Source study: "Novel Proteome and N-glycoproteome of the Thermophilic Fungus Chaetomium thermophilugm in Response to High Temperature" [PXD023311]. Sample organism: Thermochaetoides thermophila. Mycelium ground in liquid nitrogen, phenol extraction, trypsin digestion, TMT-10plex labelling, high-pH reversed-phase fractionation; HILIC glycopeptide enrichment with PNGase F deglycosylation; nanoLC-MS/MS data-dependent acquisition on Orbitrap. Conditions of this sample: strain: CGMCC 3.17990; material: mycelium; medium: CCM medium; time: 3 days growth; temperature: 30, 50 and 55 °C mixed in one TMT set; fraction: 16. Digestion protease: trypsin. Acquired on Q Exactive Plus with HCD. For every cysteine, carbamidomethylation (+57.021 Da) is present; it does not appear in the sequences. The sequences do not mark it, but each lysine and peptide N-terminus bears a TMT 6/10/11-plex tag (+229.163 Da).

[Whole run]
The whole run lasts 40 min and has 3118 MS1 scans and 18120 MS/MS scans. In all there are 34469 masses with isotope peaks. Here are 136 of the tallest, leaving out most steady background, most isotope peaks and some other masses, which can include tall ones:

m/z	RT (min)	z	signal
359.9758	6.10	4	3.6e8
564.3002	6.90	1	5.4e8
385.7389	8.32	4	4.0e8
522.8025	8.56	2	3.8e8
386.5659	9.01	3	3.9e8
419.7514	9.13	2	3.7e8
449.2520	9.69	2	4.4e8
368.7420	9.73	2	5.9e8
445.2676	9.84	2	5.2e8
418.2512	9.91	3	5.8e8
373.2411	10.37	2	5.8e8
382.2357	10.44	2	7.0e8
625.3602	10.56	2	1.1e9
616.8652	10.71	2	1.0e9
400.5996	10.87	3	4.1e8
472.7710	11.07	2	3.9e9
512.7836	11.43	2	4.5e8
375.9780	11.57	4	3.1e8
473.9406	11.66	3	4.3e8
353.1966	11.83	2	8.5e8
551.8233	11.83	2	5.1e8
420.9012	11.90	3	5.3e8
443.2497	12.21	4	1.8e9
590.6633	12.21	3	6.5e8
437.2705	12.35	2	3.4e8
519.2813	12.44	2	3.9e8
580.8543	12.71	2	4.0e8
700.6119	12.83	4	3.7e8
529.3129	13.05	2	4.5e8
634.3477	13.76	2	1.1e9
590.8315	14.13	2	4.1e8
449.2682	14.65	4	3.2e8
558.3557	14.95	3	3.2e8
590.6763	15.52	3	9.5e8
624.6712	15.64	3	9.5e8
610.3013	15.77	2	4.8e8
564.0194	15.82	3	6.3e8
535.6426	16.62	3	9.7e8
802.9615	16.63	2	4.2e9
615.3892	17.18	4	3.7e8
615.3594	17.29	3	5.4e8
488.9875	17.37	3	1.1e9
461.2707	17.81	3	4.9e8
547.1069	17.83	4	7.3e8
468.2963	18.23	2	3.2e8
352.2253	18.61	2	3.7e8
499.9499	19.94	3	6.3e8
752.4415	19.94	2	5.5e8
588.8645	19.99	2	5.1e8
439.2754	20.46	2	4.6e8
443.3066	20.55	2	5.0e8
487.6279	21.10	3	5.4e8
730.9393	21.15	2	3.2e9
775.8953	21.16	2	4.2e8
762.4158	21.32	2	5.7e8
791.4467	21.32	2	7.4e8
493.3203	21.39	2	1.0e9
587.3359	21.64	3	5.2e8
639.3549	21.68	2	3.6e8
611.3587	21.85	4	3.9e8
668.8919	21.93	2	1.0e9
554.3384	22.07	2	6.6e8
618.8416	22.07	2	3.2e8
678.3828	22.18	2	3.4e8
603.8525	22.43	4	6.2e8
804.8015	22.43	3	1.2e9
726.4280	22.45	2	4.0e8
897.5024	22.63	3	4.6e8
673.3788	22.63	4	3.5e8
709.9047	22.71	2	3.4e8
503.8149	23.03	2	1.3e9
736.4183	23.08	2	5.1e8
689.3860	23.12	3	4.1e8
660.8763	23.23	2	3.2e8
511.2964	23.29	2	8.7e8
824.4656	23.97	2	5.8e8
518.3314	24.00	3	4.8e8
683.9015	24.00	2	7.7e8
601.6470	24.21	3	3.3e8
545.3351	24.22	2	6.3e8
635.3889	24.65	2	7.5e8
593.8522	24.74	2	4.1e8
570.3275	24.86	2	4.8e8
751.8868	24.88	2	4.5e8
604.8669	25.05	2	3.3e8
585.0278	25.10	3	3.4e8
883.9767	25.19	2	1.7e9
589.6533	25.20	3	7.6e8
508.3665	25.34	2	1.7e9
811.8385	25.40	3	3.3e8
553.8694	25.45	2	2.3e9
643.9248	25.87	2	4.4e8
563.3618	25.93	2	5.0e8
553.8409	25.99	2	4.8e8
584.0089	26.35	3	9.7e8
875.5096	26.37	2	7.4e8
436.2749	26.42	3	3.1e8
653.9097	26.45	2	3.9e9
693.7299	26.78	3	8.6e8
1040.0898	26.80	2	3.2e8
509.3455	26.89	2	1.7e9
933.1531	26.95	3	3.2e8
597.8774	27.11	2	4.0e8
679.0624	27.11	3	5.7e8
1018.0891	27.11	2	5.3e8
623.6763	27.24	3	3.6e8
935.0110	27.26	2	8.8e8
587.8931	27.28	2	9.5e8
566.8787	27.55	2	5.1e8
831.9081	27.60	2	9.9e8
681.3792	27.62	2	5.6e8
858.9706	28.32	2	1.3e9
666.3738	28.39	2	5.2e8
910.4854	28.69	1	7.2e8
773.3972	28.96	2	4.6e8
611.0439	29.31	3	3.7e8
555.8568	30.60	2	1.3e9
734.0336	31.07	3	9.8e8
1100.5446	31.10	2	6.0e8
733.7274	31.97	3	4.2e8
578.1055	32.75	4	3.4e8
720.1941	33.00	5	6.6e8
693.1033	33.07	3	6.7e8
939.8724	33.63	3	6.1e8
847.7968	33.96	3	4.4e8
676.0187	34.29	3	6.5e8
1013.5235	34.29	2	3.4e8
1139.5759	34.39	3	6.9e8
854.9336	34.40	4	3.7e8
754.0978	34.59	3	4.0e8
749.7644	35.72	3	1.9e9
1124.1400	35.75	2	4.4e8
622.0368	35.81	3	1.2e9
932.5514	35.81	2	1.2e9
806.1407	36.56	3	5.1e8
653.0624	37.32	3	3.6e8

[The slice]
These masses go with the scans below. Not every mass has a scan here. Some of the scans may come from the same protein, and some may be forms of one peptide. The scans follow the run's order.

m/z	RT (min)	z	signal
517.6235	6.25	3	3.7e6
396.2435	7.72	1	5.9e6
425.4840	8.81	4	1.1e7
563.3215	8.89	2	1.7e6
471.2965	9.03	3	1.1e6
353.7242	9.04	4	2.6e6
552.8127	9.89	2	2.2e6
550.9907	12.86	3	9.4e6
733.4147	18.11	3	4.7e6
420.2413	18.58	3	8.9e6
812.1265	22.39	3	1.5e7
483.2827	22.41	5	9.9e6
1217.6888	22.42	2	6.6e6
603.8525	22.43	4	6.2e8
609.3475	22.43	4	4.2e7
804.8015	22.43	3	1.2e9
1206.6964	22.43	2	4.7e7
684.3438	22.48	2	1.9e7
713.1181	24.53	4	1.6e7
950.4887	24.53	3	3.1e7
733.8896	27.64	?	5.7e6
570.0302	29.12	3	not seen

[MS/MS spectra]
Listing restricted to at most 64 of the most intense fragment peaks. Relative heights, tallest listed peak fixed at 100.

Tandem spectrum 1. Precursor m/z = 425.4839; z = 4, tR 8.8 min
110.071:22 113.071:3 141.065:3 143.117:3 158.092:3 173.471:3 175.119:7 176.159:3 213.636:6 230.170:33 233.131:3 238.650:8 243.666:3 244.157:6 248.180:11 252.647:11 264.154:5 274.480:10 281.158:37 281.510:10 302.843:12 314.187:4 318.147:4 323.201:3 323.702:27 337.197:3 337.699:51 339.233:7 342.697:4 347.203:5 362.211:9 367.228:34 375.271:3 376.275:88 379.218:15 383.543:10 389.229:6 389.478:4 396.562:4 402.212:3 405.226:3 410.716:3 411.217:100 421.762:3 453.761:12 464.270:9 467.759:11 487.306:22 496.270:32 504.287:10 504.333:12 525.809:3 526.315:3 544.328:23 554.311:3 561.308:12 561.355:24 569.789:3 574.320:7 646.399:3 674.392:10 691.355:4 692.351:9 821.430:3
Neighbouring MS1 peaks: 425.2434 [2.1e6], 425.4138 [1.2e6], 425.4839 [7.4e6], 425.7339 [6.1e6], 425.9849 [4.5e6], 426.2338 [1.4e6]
Peptide: HHGIM[Oxidation]IGM[Oxidation]GQK
Match confidence: 0.99
Matched peaks:
110.071 → imm(H)
230.170 → tag ion
244.157 → y2-NH3++
252.647 → b2++
274.480 → b5+++
281.158 → b3++
318.147 → internal GIM[Oxidation]
337.699 → b4++
339.233 → a1
367.228 → b1
376.275 → y1
402.212 → b5-H2O++
411.217 → b5++
467.759 → b6++
487.306 → y2-NH3
496.270 → b7++
504.287 → b2
504.333 → y2
544.328 → y3-NH3
561.308 → b3
561.355 → y3
569.789 → b8++
646.399 → a4
674.392 → b4
821.430 → b5

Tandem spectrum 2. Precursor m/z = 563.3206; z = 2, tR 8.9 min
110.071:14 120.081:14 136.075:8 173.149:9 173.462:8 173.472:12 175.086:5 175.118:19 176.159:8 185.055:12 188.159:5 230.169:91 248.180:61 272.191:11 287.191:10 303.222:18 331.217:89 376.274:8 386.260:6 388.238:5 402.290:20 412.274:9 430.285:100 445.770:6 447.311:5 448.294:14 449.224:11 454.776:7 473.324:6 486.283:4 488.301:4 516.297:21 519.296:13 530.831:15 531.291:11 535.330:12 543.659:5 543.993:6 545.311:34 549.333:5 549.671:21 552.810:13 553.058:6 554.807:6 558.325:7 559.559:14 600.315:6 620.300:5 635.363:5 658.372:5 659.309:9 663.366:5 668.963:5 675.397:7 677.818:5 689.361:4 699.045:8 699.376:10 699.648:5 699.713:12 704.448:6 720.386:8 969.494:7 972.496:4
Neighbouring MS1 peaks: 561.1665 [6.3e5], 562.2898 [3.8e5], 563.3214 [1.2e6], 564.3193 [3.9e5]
Peptide: unidentified

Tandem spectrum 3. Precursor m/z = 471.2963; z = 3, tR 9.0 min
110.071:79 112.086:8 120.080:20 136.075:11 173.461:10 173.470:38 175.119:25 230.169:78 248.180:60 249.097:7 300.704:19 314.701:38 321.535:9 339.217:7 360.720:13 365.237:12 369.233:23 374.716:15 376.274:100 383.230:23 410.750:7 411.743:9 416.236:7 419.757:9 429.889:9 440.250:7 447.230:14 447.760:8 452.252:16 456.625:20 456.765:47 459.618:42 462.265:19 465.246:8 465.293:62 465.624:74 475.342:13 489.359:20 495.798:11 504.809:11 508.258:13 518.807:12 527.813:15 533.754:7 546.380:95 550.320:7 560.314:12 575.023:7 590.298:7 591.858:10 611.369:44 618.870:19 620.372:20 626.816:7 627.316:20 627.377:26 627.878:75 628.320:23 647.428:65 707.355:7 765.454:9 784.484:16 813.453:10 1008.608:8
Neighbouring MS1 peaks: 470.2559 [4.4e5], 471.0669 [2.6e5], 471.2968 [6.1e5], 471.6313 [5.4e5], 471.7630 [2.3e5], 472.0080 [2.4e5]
Peptide: RLEHTGIK
Match confidence: 0.99
Matched peaks:
110.071 → imm(H)
112.086 → imm(R-NH3)
230.169 → tag ion
314.701 → b3++
374.716 → b4-NH3++
376.274 → y1
383.230 → b4++
462.265 → b6++
465.293 → precursor-H2O+++
465.624 → precursor-NH3+++
489.359 → y2
504.809 → y7-H2O++
518.807 → b7++
546.380 → y3
611.369 → b3-NH3
647.428 → y4
765.454 → b4
784.484 → y5
1008.608 → y7-H2O

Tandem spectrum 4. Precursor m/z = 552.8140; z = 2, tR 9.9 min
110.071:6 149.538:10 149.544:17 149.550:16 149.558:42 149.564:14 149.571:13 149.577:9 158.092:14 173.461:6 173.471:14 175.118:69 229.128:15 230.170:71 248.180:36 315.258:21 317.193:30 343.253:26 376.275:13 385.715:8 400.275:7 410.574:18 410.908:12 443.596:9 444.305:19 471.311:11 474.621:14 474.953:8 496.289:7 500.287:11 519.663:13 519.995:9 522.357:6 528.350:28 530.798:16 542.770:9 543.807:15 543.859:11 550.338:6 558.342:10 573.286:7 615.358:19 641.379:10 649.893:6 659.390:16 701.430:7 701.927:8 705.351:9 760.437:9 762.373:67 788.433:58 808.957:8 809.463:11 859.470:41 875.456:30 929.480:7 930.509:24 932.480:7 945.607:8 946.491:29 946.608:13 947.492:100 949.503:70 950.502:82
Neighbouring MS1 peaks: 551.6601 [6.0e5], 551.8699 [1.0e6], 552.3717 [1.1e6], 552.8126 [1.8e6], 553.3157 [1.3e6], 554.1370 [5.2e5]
Peptide: IGASTEAAR
Match confidence: 0.99
Matched peaks:
158.092 → y1-NH3
175.118 → y1
229.128 → y2-NH3
230.170 → tag ion
315.258 → a1
317.193 → y3
343.253 → b1
400.275 → b2
471.311 → b3
543.807 → precursor-H2O++
558.342 → b4
641.379 → b5-H2O
659.390 → b5
705.351 → y7
760.437 → a6
762.373 → y8
788.433 → b6
859.470 → b7
930.509 → b8

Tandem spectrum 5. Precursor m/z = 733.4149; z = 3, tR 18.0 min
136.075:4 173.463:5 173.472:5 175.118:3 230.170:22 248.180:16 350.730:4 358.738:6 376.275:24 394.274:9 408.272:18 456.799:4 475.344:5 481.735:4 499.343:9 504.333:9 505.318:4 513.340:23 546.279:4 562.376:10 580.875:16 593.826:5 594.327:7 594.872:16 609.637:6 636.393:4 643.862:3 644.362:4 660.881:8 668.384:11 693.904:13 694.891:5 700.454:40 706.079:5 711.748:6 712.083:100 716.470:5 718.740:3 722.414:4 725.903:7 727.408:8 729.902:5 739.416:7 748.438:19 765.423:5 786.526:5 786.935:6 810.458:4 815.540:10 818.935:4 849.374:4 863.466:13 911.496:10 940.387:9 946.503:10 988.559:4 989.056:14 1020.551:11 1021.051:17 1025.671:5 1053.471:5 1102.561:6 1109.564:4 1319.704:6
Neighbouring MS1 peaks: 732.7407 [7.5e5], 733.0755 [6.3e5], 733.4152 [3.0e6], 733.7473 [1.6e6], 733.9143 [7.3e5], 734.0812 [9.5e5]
Peptide: EKVPLYM[Oxidation]DGESVK
Match confidence: 0.99
Matched peaks:
136.075 → imm(Y)
230.170 → tag ion
358.738 → b2++
376.275 → y1
408.272 → b3++
456.799 → b4++
475.344 → y2
504.333 → b5-H2O++
513.340 → b5++
562.376 → y3
594.872 → b6++
668.384 → b7++
712.083 → precursor-CH4SO+++
716.470 → b2
725.903 → b8++
727.408 → precursor-H2O+++
748.438 → y5
815.540 → b3
818.935 → b10++
863.466 → y6
946.503 → y7-CH4SO
1025.671 → b5
1109.564 → y8-CH4SO
1319.704 → y10-CH4SO

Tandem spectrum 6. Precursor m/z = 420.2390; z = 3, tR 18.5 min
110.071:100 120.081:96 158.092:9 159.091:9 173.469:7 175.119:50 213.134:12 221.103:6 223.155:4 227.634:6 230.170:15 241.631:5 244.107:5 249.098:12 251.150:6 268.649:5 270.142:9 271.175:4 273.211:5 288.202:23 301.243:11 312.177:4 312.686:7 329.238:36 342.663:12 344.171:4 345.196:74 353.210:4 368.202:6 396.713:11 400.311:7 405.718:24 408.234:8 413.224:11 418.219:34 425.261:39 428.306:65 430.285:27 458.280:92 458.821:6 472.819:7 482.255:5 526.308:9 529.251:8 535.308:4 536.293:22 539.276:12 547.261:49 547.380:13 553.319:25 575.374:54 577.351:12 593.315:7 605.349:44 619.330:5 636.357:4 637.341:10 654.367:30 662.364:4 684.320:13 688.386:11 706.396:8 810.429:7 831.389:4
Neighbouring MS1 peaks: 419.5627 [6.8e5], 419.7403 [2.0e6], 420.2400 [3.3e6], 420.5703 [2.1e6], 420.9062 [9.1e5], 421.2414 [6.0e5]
Peptide: DLFTQHLR
Match confidence: 0.99
Matched peaks:
110.071 → imm(H)
120.081 → imm(F)
158.092 → y1-NH3
175.119 → y1
213.134 → y3++
223.155 → internal HL-CO
230.170 → tag ion
251.150 → internal HL
268.649 → y4-NH3++
271.175 → y2-NH3
288.202 → y2
345.196 → b1
408.234 → y3-NH3
425.261 → y3
430.285 → a2
458.280 → b2
535.308 → y4-H2O
536.293 → y4-NH3
553.319 → y4
577.351 → a3
605.349 → b3
636.357 → y5-H2O
637.341 → y5-NH3
654.367 → y5
688.386 → b4-H2O
706.396 → b4
Likely interfering peptide: DHGLTGLVQLTHR/4 at m/z 419.74, with y2 312.177, y3 413.224, b2 482.255, y4 526.308, b3 539.276, b6 810.429

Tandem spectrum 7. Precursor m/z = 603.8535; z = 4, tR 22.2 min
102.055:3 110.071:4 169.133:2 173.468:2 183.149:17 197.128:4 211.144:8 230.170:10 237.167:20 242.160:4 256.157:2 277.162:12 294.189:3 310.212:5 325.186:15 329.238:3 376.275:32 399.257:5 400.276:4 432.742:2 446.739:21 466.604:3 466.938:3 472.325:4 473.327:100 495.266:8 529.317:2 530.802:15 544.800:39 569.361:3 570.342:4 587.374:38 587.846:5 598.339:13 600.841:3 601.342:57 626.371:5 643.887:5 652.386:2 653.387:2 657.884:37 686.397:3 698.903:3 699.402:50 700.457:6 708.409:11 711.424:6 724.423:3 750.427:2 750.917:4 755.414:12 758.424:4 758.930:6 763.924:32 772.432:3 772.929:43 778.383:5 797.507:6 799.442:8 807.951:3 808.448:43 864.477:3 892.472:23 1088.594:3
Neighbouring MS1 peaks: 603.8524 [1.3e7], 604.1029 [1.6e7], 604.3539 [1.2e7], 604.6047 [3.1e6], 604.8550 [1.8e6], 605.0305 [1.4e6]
Peptide: VAPEEHPVLLTEAPINPK
Match confidence: 0.99
Matched peaks:
102.055 → imm(E)
110.071 → imm(H)
169.133 → internal PV-CO
183.149 → internal PI-CO
197.128 → internal PV
211.144 → internal PI
230.170 → tag ion
237.167 → y2++
294.189 → y3++
310.212 → internal PVL
325.186 → internal PIN
329.238 → b1
376.275 → y1
399.257 → y5++
400.276 → b2
446.739 → b6++
473.327 → y2
495.266 → b7++
544.800 → b8++
569.361 → y3-H2O
570.342 → y3-NH3
587.374 → y3
601.342 → b9++
626.371 → b4
653.387 → internal PVLLTE
657.884 → b10++
699.402 → b11-H2O++
700.457 → y4
708.409 → b11++
755.414 → b5
763.924 → b12-H2O++
772.929 → b12++
797.507 → y5
799.442 → b13-H2O++
808.448 → b13++
864.477 → a6
892.472 → b6
1088.594 → b8

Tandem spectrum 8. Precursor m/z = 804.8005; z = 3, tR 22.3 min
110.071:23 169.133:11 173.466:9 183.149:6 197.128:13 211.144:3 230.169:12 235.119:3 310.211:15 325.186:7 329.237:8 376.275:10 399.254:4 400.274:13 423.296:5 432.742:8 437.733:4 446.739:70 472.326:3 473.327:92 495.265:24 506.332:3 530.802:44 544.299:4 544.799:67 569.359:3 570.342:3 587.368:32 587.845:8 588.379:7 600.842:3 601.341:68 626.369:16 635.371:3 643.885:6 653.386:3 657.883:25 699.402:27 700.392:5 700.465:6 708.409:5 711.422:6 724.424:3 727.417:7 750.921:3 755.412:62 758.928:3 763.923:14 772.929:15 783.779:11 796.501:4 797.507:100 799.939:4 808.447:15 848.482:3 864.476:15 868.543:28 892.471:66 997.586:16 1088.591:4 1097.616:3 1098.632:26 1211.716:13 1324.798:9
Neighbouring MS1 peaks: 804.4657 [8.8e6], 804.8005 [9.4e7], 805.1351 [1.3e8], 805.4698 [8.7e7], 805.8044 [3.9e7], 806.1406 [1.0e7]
Same neutral mass as scan 7, at another charge and at about the same time. The peaks in common include that scan's b11++, b12++, b13++, y1, y2, y3, y5 and y5++.
Peptide: VAPEEHPVLLTEAPINPK
Match confidence: 0.99
Matched peaks:
110.071 → imm(H)
169.133 → internal PV-CO
183.149 → internal PI-CO
197.128 → internal PV
211.144 → internal PI
230.169 → tag ion
235.119 → internal HP
310.211 → internal PVL
325.186 → internal PIN
329.237 → b1
376.275 → y1
399.254 → y5++
400.274 → b2
423.296 → internal PVLL
437.733 → b6-H2O++
446.739 → b6++
473.327 → y2
495.265 → b7++
544.799 → b8++
569.359 → y3-H2O
570.342 → y3-NH3
587.368 → y3
601.341 → b9++
626.369 → b4
653.386 → internal PVLLTE
657.883 → b10++
699.402 → b11-H2O++
708.409 → b11++
727.417 → a5
755.412 → b5
763.923 → b12-H2O++
772.929 → b12++
797.507 → y5
808.447 → b13++
864.476 → a6
868.543 → y6
892.471 → b6
997.586 → y7
1088.591 → b8
1098.632 → y8
1211.716 → y9
1324.798 → y10

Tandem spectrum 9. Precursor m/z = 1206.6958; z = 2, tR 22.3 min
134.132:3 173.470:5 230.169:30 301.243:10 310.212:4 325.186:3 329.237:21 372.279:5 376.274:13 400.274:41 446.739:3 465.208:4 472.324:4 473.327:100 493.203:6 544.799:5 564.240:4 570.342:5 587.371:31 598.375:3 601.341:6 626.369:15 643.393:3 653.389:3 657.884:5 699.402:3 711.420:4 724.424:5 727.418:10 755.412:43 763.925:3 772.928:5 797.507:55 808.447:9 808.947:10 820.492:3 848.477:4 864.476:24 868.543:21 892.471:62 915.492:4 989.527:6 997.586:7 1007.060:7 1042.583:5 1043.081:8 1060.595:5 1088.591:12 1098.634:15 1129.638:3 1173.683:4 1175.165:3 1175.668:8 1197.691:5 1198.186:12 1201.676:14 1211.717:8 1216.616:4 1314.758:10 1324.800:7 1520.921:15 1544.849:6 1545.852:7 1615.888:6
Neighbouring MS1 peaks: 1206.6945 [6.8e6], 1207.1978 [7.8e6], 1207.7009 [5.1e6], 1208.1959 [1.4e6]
The same neutral mass as scan 8, in a different charge state and at about the same time. The peaks in common include that scan's y2, y3, y5, y6, y7, y8, y9 and y10.
Peptide: VAPEEHPVLLTEAPINPK
Match confidence: 0.99
Matched peaks:
230.169 → tag ion
301.243 → a1
310.212 → internal PVL
325.186 → internal PIN
329.237 → b1
372.279 → a2
376.274 → y1
400.274 → b2
473.327 → y2
493.203 → internal PEEH
570.342 → y3-NH3
587.371 → y3
598.375 → a4
601.341 → b9++
626.369 → b4
653.389 → internal PVLLTE
657.884 → b10++
699.402 → b11-H2O++
727.418 → a5
755.412 → b5
763.925 → b12-H2O++
772.928 → b12++
797.507 → y5
808.447 → b13++
808.947 → b13++ isotope
820.492 → y13-H2O++
864.476 → a6
868.543 → y6
892.471 → b6
989.527 → b7
997.586 → y7
1007.060 → y16++
1042.583 → y17++
1043.081 → y17++ isotope
1060.595 → a8
1088.591 → b8
1098.634 → y8
1173.683 → a9
1197.691 → precursor-H2O++
1198.186 → precursor-NH3++
1201.676 → b9
1211.717 → y9
1314.758 → b10
1324.800 → y10
1520.921 → y12
1544.849 → b12
1545.852 → b12 isotope
1615.888 → b13

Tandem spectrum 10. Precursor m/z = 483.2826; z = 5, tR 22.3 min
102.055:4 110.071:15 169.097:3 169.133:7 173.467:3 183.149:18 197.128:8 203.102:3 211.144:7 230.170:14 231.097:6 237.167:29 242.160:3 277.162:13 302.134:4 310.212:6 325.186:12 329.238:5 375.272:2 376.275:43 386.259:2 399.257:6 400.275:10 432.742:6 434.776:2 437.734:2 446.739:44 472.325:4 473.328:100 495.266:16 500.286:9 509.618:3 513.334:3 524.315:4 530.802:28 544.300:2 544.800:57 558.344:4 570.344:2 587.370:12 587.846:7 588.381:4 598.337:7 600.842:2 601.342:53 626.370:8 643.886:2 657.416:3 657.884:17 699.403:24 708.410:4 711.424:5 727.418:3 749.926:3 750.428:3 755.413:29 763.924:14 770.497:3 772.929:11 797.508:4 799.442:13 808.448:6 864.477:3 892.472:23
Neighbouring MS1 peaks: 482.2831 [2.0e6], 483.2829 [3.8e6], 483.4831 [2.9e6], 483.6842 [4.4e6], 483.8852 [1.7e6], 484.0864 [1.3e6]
The same neutral mass as scan 9, at another charge and at about the same time. Recurring here: that scan's b9++, b10++, b12++, b13++, y1, y2, y3 and y5.
Peptide: VAPEEHPVLLTEAPINPK
Match confidence: 0.99
Matched peaks:
102.055 → imm(E)
110.071 → imm(H)
169.097 → internal AP
169.133 → internal PV-CO
183.149 → internal PI-CO
197.128 → internal PV
203.102 → internal TE-CO
211.144 → internal PI
230.170 → tag ion
231.097 → internal TE
237.167 → y2++
302.134 → internal TEA
310.212 → internal PVL
325.186 → internal PIN
329.238 → b1
376.275 → y1
399.257 → y5++
400.275 → b2
434.776 → y6++
437.734 → b6-H2O++
446.739 → b6++
473.328 → y2
495.266 → b7++
544.800 → b8++
570.344 → y3-NH3
587.370 → y3
601.342 → b9++
626.370 → b4
657.884 → b10++
699.403 → b11-H2O++
708.410 → b11++
727.418 → a5
755.413 → b5
763.924 → b12-H2O++
772.929 → b12++
797.508 → y5
799.442 → b13-H2O++
808.448 → b13++
864.477 → a6
892.472 → b6

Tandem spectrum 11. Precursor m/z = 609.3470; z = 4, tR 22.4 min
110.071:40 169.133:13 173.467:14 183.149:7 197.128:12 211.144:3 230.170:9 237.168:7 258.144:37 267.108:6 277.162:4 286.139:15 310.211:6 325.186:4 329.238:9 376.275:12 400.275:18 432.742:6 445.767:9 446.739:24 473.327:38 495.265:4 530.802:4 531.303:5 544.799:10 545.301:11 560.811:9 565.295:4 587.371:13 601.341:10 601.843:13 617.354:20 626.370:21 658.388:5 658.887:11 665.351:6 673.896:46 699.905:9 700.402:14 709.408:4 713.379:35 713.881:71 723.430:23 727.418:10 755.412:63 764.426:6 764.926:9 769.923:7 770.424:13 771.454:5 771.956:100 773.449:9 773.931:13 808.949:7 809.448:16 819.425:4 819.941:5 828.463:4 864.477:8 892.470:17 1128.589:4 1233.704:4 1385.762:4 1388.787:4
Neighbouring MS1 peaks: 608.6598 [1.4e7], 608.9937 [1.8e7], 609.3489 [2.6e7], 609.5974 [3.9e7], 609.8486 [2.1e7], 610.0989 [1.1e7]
Compared with scan 7, the neutral mass is about 21.97 Da heavier. Shared peaks include scan 7's b6++, b7++, b8++, b9++, y1, y2, y2++ and y3.
Peptide: VAPEEHPVLLTEAPINPK with a sodium ion in place of a proton (+21.982 Da); the site is not settled
Match confidence: 0.90
Matched peaks:
110.071 → imm(H)
169.133 → internal PV-CO
183.149 → internal PI-CO
197.128 → internal PV
211.144 → internal PI
230.170 → tag ion
237.168 → y2++
267.108 → internal EH
310.211 → internal PVL
325.186 → internal PIN
329.238 → b1
376.275 → y1
400.275 → b2
446.739 → b6++
473.327 → y2
495.265 → b7++
544.799 → b8++
545.301 → b8++ isotope
560.811 → y8++
587.371 → y3
601.341 → b9++
601.843 → b9++ isotope
617.354 → y9++
626.370 → b4
673.896 → y10++
723.430 → y11++
727.418 → a5
755.412 → b5
771.956 → y12++
864.477 → a6
892.470 → b6
1233.704 → y9

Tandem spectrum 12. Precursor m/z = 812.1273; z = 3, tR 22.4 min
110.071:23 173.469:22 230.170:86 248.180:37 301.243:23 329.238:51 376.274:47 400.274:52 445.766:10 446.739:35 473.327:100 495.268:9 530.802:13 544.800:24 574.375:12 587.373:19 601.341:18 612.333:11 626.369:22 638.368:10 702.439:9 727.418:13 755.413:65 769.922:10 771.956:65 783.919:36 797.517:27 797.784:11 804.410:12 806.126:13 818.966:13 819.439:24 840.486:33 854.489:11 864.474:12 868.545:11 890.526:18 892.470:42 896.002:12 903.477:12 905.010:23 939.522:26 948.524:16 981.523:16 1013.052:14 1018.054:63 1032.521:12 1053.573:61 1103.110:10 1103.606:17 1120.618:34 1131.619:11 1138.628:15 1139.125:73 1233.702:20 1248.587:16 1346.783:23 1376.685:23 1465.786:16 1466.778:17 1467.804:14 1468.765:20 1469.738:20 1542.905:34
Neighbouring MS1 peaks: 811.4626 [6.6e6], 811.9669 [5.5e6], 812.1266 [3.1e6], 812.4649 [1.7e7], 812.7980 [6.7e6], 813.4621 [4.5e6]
The same neutral mass as scan 11, in a different charge state and at about the same time. Recurring here: scan 11's b7++, b8++, b9++, y1, y2, y3, y9 and y12++.
Peptide: VAPEEHPVLLTEAPINPK + a sodium ion in place of a proton (+21.982 Da) (site open)
Match confidence: 0.90
Matched peaks:
110.071 → imm(H)
230.170 → tag ion
301.243 → a1
329.238 → b1
376.274 → y1
400.274 → b2
446.739 → b6++
473.327 → y2
495.268 → b7++
544.800 → b8++
587.373 → y3
601.341 → b9++
626.369 → b4
727.418 → a5
755.413 → b5
771.956 → y12++
783.919 → b12++
806.126 → precursor-H2O+++
819.439 → b13++
840.486 → y13++
864.474 → a6
868.545 → y6
892.470 → b6
896.002 → y14-H2O++
905.010 → y14++
981.523 → b16++
1018.054 → y16++
1053.573 → y17++
1120.618 → y8
1233.702 → y9
1346.783 → y10
1542.905 → y12

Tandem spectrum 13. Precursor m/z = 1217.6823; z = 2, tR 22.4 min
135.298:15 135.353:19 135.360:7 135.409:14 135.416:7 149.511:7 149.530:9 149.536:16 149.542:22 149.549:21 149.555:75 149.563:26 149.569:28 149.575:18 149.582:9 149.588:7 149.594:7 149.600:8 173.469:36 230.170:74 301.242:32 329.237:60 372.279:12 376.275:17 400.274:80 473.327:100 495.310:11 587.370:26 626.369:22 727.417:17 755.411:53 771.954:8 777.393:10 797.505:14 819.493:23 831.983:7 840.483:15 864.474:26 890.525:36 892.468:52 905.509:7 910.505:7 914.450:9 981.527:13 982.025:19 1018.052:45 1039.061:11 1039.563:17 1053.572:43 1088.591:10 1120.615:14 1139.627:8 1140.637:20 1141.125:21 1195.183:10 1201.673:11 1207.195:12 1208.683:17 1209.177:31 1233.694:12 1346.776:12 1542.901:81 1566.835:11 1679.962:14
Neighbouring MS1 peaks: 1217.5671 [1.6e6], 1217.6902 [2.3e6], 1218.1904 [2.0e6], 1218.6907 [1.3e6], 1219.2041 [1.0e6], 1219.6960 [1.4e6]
Same neutral mass as scan 11, in a different charge state and at about the same time. Shared peaks include that scan's b4, b5, b6, y1, y2, y3, y9 and y12++.
Peptide: VAPEEHPVLLTEAPINPK plus a sodium ion in place of a proton (+21.982 Da), site not determined
Match confidence: 0.90
Matched peaks:
230.170 → tag ion
301.242 → a1
329.237 → b1
372.279 → a2
376.275 → y1
400.274 → b2
473.327 → y2
587.370 → y3
626.369 → b4
727.417 → a5
755.411 → b5
771.954 → y12++
797.505 → y5
840.483 → y13++
864.474 → a6
892.468 → b6
981.527 → b16++
982.025 → b16++ isotope
1018.052 → y16++
1053.572 → y17++
1088.591 → b8
1120.615 → y8
1201.673 → b9
1208.683 → precursor-H2O++
1209.177 → precursor-NH3++
1233.694 → y9
1346.776 → y10
1542.901 → y12
1566.835 → b12
1679.962 → y13

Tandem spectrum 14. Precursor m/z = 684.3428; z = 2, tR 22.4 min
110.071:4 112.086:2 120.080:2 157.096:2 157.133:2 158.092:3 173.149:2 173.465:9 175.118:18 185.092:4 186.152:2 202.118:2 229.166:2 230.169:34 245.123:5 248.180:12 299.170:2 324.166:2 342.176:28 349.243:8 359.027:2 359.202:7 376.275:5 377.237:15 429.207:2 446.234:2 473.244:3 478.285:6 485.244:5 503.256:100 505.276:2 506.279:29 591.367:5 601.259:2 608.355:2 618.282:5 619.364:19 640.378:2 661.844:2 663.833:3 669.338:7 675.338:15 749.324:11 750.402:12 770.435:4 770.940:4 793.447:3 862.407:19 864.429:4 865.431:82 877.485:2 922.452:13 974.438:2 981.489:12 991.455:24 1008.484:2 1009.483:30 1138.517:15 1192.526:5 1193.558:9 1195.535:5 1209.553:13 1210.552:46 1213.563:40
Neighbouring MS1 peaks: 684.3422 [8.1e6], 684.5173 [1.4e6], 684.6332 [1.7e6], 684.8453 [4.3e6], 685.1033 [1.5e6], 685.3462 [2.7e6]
Peptide: FEIMDGSPSR
Match confidence: 0.99
Matched peaks:
112.086 → imm(R-NH3)
120.080 → imm(F)
157.096 → internal SP-CO
158.092 → y1-NH3
175.118 → y1
185.092 → internal SP
230.169 → tag ion
245.123 → y2-NH3
342.176 → y3-NH3
349.243 → a1
359.202 → y3
377.237 → b1
429.207 → y4-NH3
446.234 → y4
478.285 → a2
485.244 → y5-H2O
503.256 → y5
506.279 → b2
591.367 → a3
601.259 → y6-NH3
618.282 → y6
619.364 → b3
675.338 → precursor-H2O++
749.324 → y7
750.402 → b4
862.407 → y8
865.431 → b5
922.452 → b6
981.489 → a7
991.455 → y9
1009.483 → b7
1193.558 → b9

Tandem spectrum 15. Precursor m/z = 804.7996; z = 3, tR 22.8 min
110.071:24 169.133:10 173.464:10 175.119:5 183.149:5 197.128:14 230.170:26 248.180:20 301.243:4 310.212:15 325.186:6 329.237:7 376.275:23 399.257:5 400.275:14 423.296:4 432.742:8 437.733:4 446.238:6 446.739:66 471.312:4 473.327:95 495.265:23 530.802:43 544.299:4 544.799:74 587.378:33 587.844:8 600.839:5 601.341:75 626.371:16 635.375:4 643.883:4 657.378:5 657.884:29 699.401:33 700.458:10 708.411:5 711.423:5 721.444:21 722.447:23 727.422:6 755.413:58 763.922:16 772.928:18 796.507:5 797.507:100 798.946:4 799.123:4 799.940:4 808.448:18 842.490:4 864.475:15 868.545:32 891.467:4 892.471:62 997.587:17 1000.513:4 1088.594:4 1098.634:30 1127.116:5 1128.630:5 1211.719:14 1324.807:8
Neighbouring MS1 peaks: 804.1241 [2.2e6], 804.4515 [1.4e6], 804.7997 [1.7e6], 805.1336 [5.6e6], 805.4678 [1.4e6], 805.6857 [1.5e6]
The same neutral mass as scan 9, in a different charge state. The peaks in common include that scan's y1, y2, y5, y6, y7, y8, y9 and y10.
Peptide: VAPEEHPVLLTEAPINPK
Match confidence: 0.99
Matched peaks:
110.071 → imm(H)
169.133 → internal PV-CO
197.128 → internal PV
230.170 → tag ion
301.243 → a1
310.212 → internal PVL
325.186 → internal PIN
329.237 → b1
376.275 → y1
399.257 → y5++
400.275 → b2
423.296 → internal PVLL
437.733 → b6-H2O++
446.739 → b6++
473.327 → y2
495.265 → b7++
544.799 → b8++
601.341 → b9++
626.371 → b4
657.884 → b10++
699.401 → b11-H2O++
700.458 → y4
708.411 → b11++
727.422 → a5
755.413 → b5
763.922 → b12-H2O++
772.928 → b12++
797.507 → y5
799.123 → precursor-NH3+++
808.448 → b13++
864.475 → a6
868.545 → y6
892.471 → b6
997.587 → y7
1088.594 → b8
1098.634 → y8
1211.719 → y9
1324.807 → y10

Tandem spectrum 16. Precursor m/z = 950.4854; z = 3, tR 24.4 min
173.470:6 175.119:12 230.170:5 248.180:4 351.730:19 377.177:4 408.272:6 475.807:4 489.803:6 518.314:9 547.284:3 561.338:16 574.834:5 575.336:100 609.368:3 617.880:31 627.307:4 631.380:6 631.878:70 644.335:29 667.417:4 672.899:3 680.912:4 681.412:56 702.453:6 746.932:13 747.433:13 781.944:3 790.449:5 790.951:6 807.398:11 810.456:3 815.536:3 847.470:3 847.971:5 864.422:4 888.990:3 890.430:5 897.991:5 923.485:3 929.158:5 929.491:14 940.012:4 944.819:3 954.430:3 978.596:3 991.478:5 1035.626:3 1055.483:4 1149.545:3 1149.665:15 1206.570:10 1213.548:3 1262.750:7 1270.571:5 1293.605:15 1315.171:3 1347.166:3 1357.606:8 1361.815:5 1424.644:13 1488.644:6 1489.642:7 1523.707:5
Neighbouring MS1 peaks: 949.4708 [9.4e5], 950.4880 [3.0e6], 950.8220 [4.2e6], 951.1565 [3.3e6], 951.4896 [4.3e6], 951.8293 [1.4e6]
Peptide: KDLYGNIVMSGGTTM[Oxidation]YPGLSDR
Match confidence: 0.99
Matched peaks:
175.119 → y1
230.170 → tag ion
351.730 → b2++
377.177 → y3
408.272 → b3++
489.803 → b4++
518.314 → b5++
547.284 → y5
575.336 → b6++
627.307 → y6-NH3
631.878 → b7++
644.335 → y6
672.899 → b8-NH3++
681.412 → b8++
702.453 → b2
746.932 → b9++
747.433 → b9++ isotope
790.449 → b10++
790.951 → b10++ isotope
807.398 → y7
815.536 → b3
847.470 → b12++
847.971 → b12++ isotope
888.990 → b13-H2O++
890.430 → y8-CH4SO
897.991 → b13++
929.158 → precursor-CH4SO+++
929.491 → precursor-CH4SO+++ isotope
940.012 → b14-NH3++
944.819 → precursor-NH3+++
954.430 → y8
978.596 → b4
991.478 → y9-CH4SO
1035.626 → b5
1055.483 → y9
1149.545 → y11-CH4SO
1149.665 → b6
1206.570 → y12-CH4SO
1213.548 → y11
1262.750 → b7
1270.571 → y12
1293.605 → y13-CH4SO
1357.606 → y13
1361.815 → b8
1424.644 → y14-CH4SO
1488.644 → y14
1489.642 → y14 isotope
1523.707 → y15-CH4SO

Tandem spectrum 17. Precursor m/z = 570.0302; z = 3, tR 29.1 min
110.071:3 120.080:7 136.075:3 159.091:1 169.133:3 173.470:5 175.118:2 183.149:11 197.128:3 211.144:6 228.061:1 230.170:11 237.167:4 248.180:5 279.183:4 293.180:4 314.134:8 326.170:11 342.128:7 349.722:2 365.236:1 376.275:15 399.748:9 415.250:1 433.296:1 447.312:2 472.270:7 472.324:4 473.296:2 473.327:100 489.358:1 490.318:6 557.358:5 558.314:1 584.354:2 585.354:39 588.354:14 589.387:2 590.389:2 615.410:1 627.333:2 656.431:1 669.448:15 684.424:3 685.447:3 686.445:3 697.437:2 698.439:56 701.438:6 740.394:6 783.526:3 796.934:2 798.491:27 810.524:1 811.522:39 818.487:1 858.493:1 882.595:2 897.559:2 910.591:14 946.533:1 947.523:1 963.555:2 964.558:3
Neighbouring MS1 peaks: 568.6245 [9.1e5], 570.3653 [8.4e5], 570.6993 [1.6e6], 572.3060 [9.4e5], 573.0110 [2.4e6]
Peptide: GQGIILVPLDPK
Match confidence: 0.99
Matched peaks:
169.133 → internal VP-CO
183.149 → internal PL-CO
197.128 → internal VP
211.144 → internal PL
230.170 → tag ion
237.167 → y2++
326.170 → internal PLD
376.275 → y1
399.748 → y5++
415.250 → b2
472.270 → b3
473.327 → y2
557.358 → a4
585.354 → b4
588.354 → y3
698.439 → b5
701.438 → y4
783.526 → a6
798.491 → y5
811.522 → b6
882.595 → a7
897.559 → y6
910.591 → b7

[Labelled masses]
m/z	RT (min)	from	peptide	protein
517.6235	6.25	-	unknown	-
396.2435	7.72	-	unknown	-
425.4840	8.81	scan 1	HHGIM[Oxidation]IGM[Oxidation]GQK	Actin (G0SE15)
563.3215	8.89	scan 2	unknown	-
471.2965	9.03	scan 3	RLEHTGIK	Vacuolar protein sorting-associated protein 26-like protein (G0S0E6)
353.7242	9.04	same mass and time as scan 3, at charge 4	RLEHTGIK	Vacuolar protein sorting-associated protein 26-like protein (G0S0E6)
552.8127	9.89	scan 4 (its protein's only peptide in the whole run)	IGASTEAAR	DNA replication complex GINS protein PSF2 (G0S6T3) (rests on one peptide)
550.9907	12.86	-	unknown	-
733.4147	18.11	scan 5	EKVPLYM[Oxidation]DGESVK	Vacuolar protein sorting-associated protein 26-like protein (G0S0E6)
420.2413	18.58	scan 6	DLFTQHLR	C2H2-type domain-containing protein (G0SD46)
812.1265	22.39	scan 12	VAPEEHPVLLTEAPINPK with a sodium ion in place of a proton (+21.982 Da) (unlocalised)	Actin (G0SE15)
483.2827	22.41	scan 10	VAPEEHPVLLTEAPINPK	Actin (G0SE15)
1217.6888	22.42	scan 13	VAPEEHPVLLTEAPINPK with a sodium ion in place of a proton (+21.982 Da) (unlocalised)	Actin (G0SE15)
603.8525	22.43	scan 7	VAPEEHPVLLTEAPINPK	Actin (G0SE15)
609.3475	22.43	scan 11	VAPEEHPVLLTEAPINPK + a sodium ion in place of a proton (+21.982 Da) (site open)	Actin (G0SE15)
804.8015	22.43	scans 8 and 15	VAPEEHPVLLTEAPINPK	Actin (G0SE15)
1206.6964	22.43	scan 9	VAPEEHPVLLTEAPINPK	Actin (G0SE15)
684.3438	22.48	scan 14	FEIMDGSPSR	Vacuolar protein sorting-associated protein 26-like protein (G0S0E6)
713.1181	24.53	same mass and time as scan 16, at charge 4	KDLYGNIVMSGGTTM[Oxidation]YPGLSDR	Actin (G0SE15)
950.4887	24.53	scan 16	KDLYGNIVMSGGTTM[Oxidation]YPGLSDR	Actin (G0SE15)
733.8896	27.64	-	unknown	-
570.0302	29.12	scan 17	GQGIILVPLDPK	C2H2-type domain-containing protein (G0SD46)

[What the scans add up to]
- Scans 1, 7, 8, 9, 10, 11, 12, 13, 15 and 16: 3 peptides of Actin (CTHT_0062070, G0SE15, Chaetomium thermophilum). These scans cover residues 40-50, 96-113 and 291-312 of its 375 residues.
- Scans 3, 5 and 14: 3 peptides of Vacuolar protein sorting-associated protein 26-like protein (CTHT_0009750, G0S0E6, Chaetomium thermophilum). These scans cover residues 34-46, 58-65 and 229-238 of its 316 residues.
- Scans 6 and 17: 2 peptides of C2H2-type domain-containing protein (CTHT_0050780, G0SD46, Chaetomium thermophilum). These scans cover residues 302-313 and 646-653 of its 818 residues.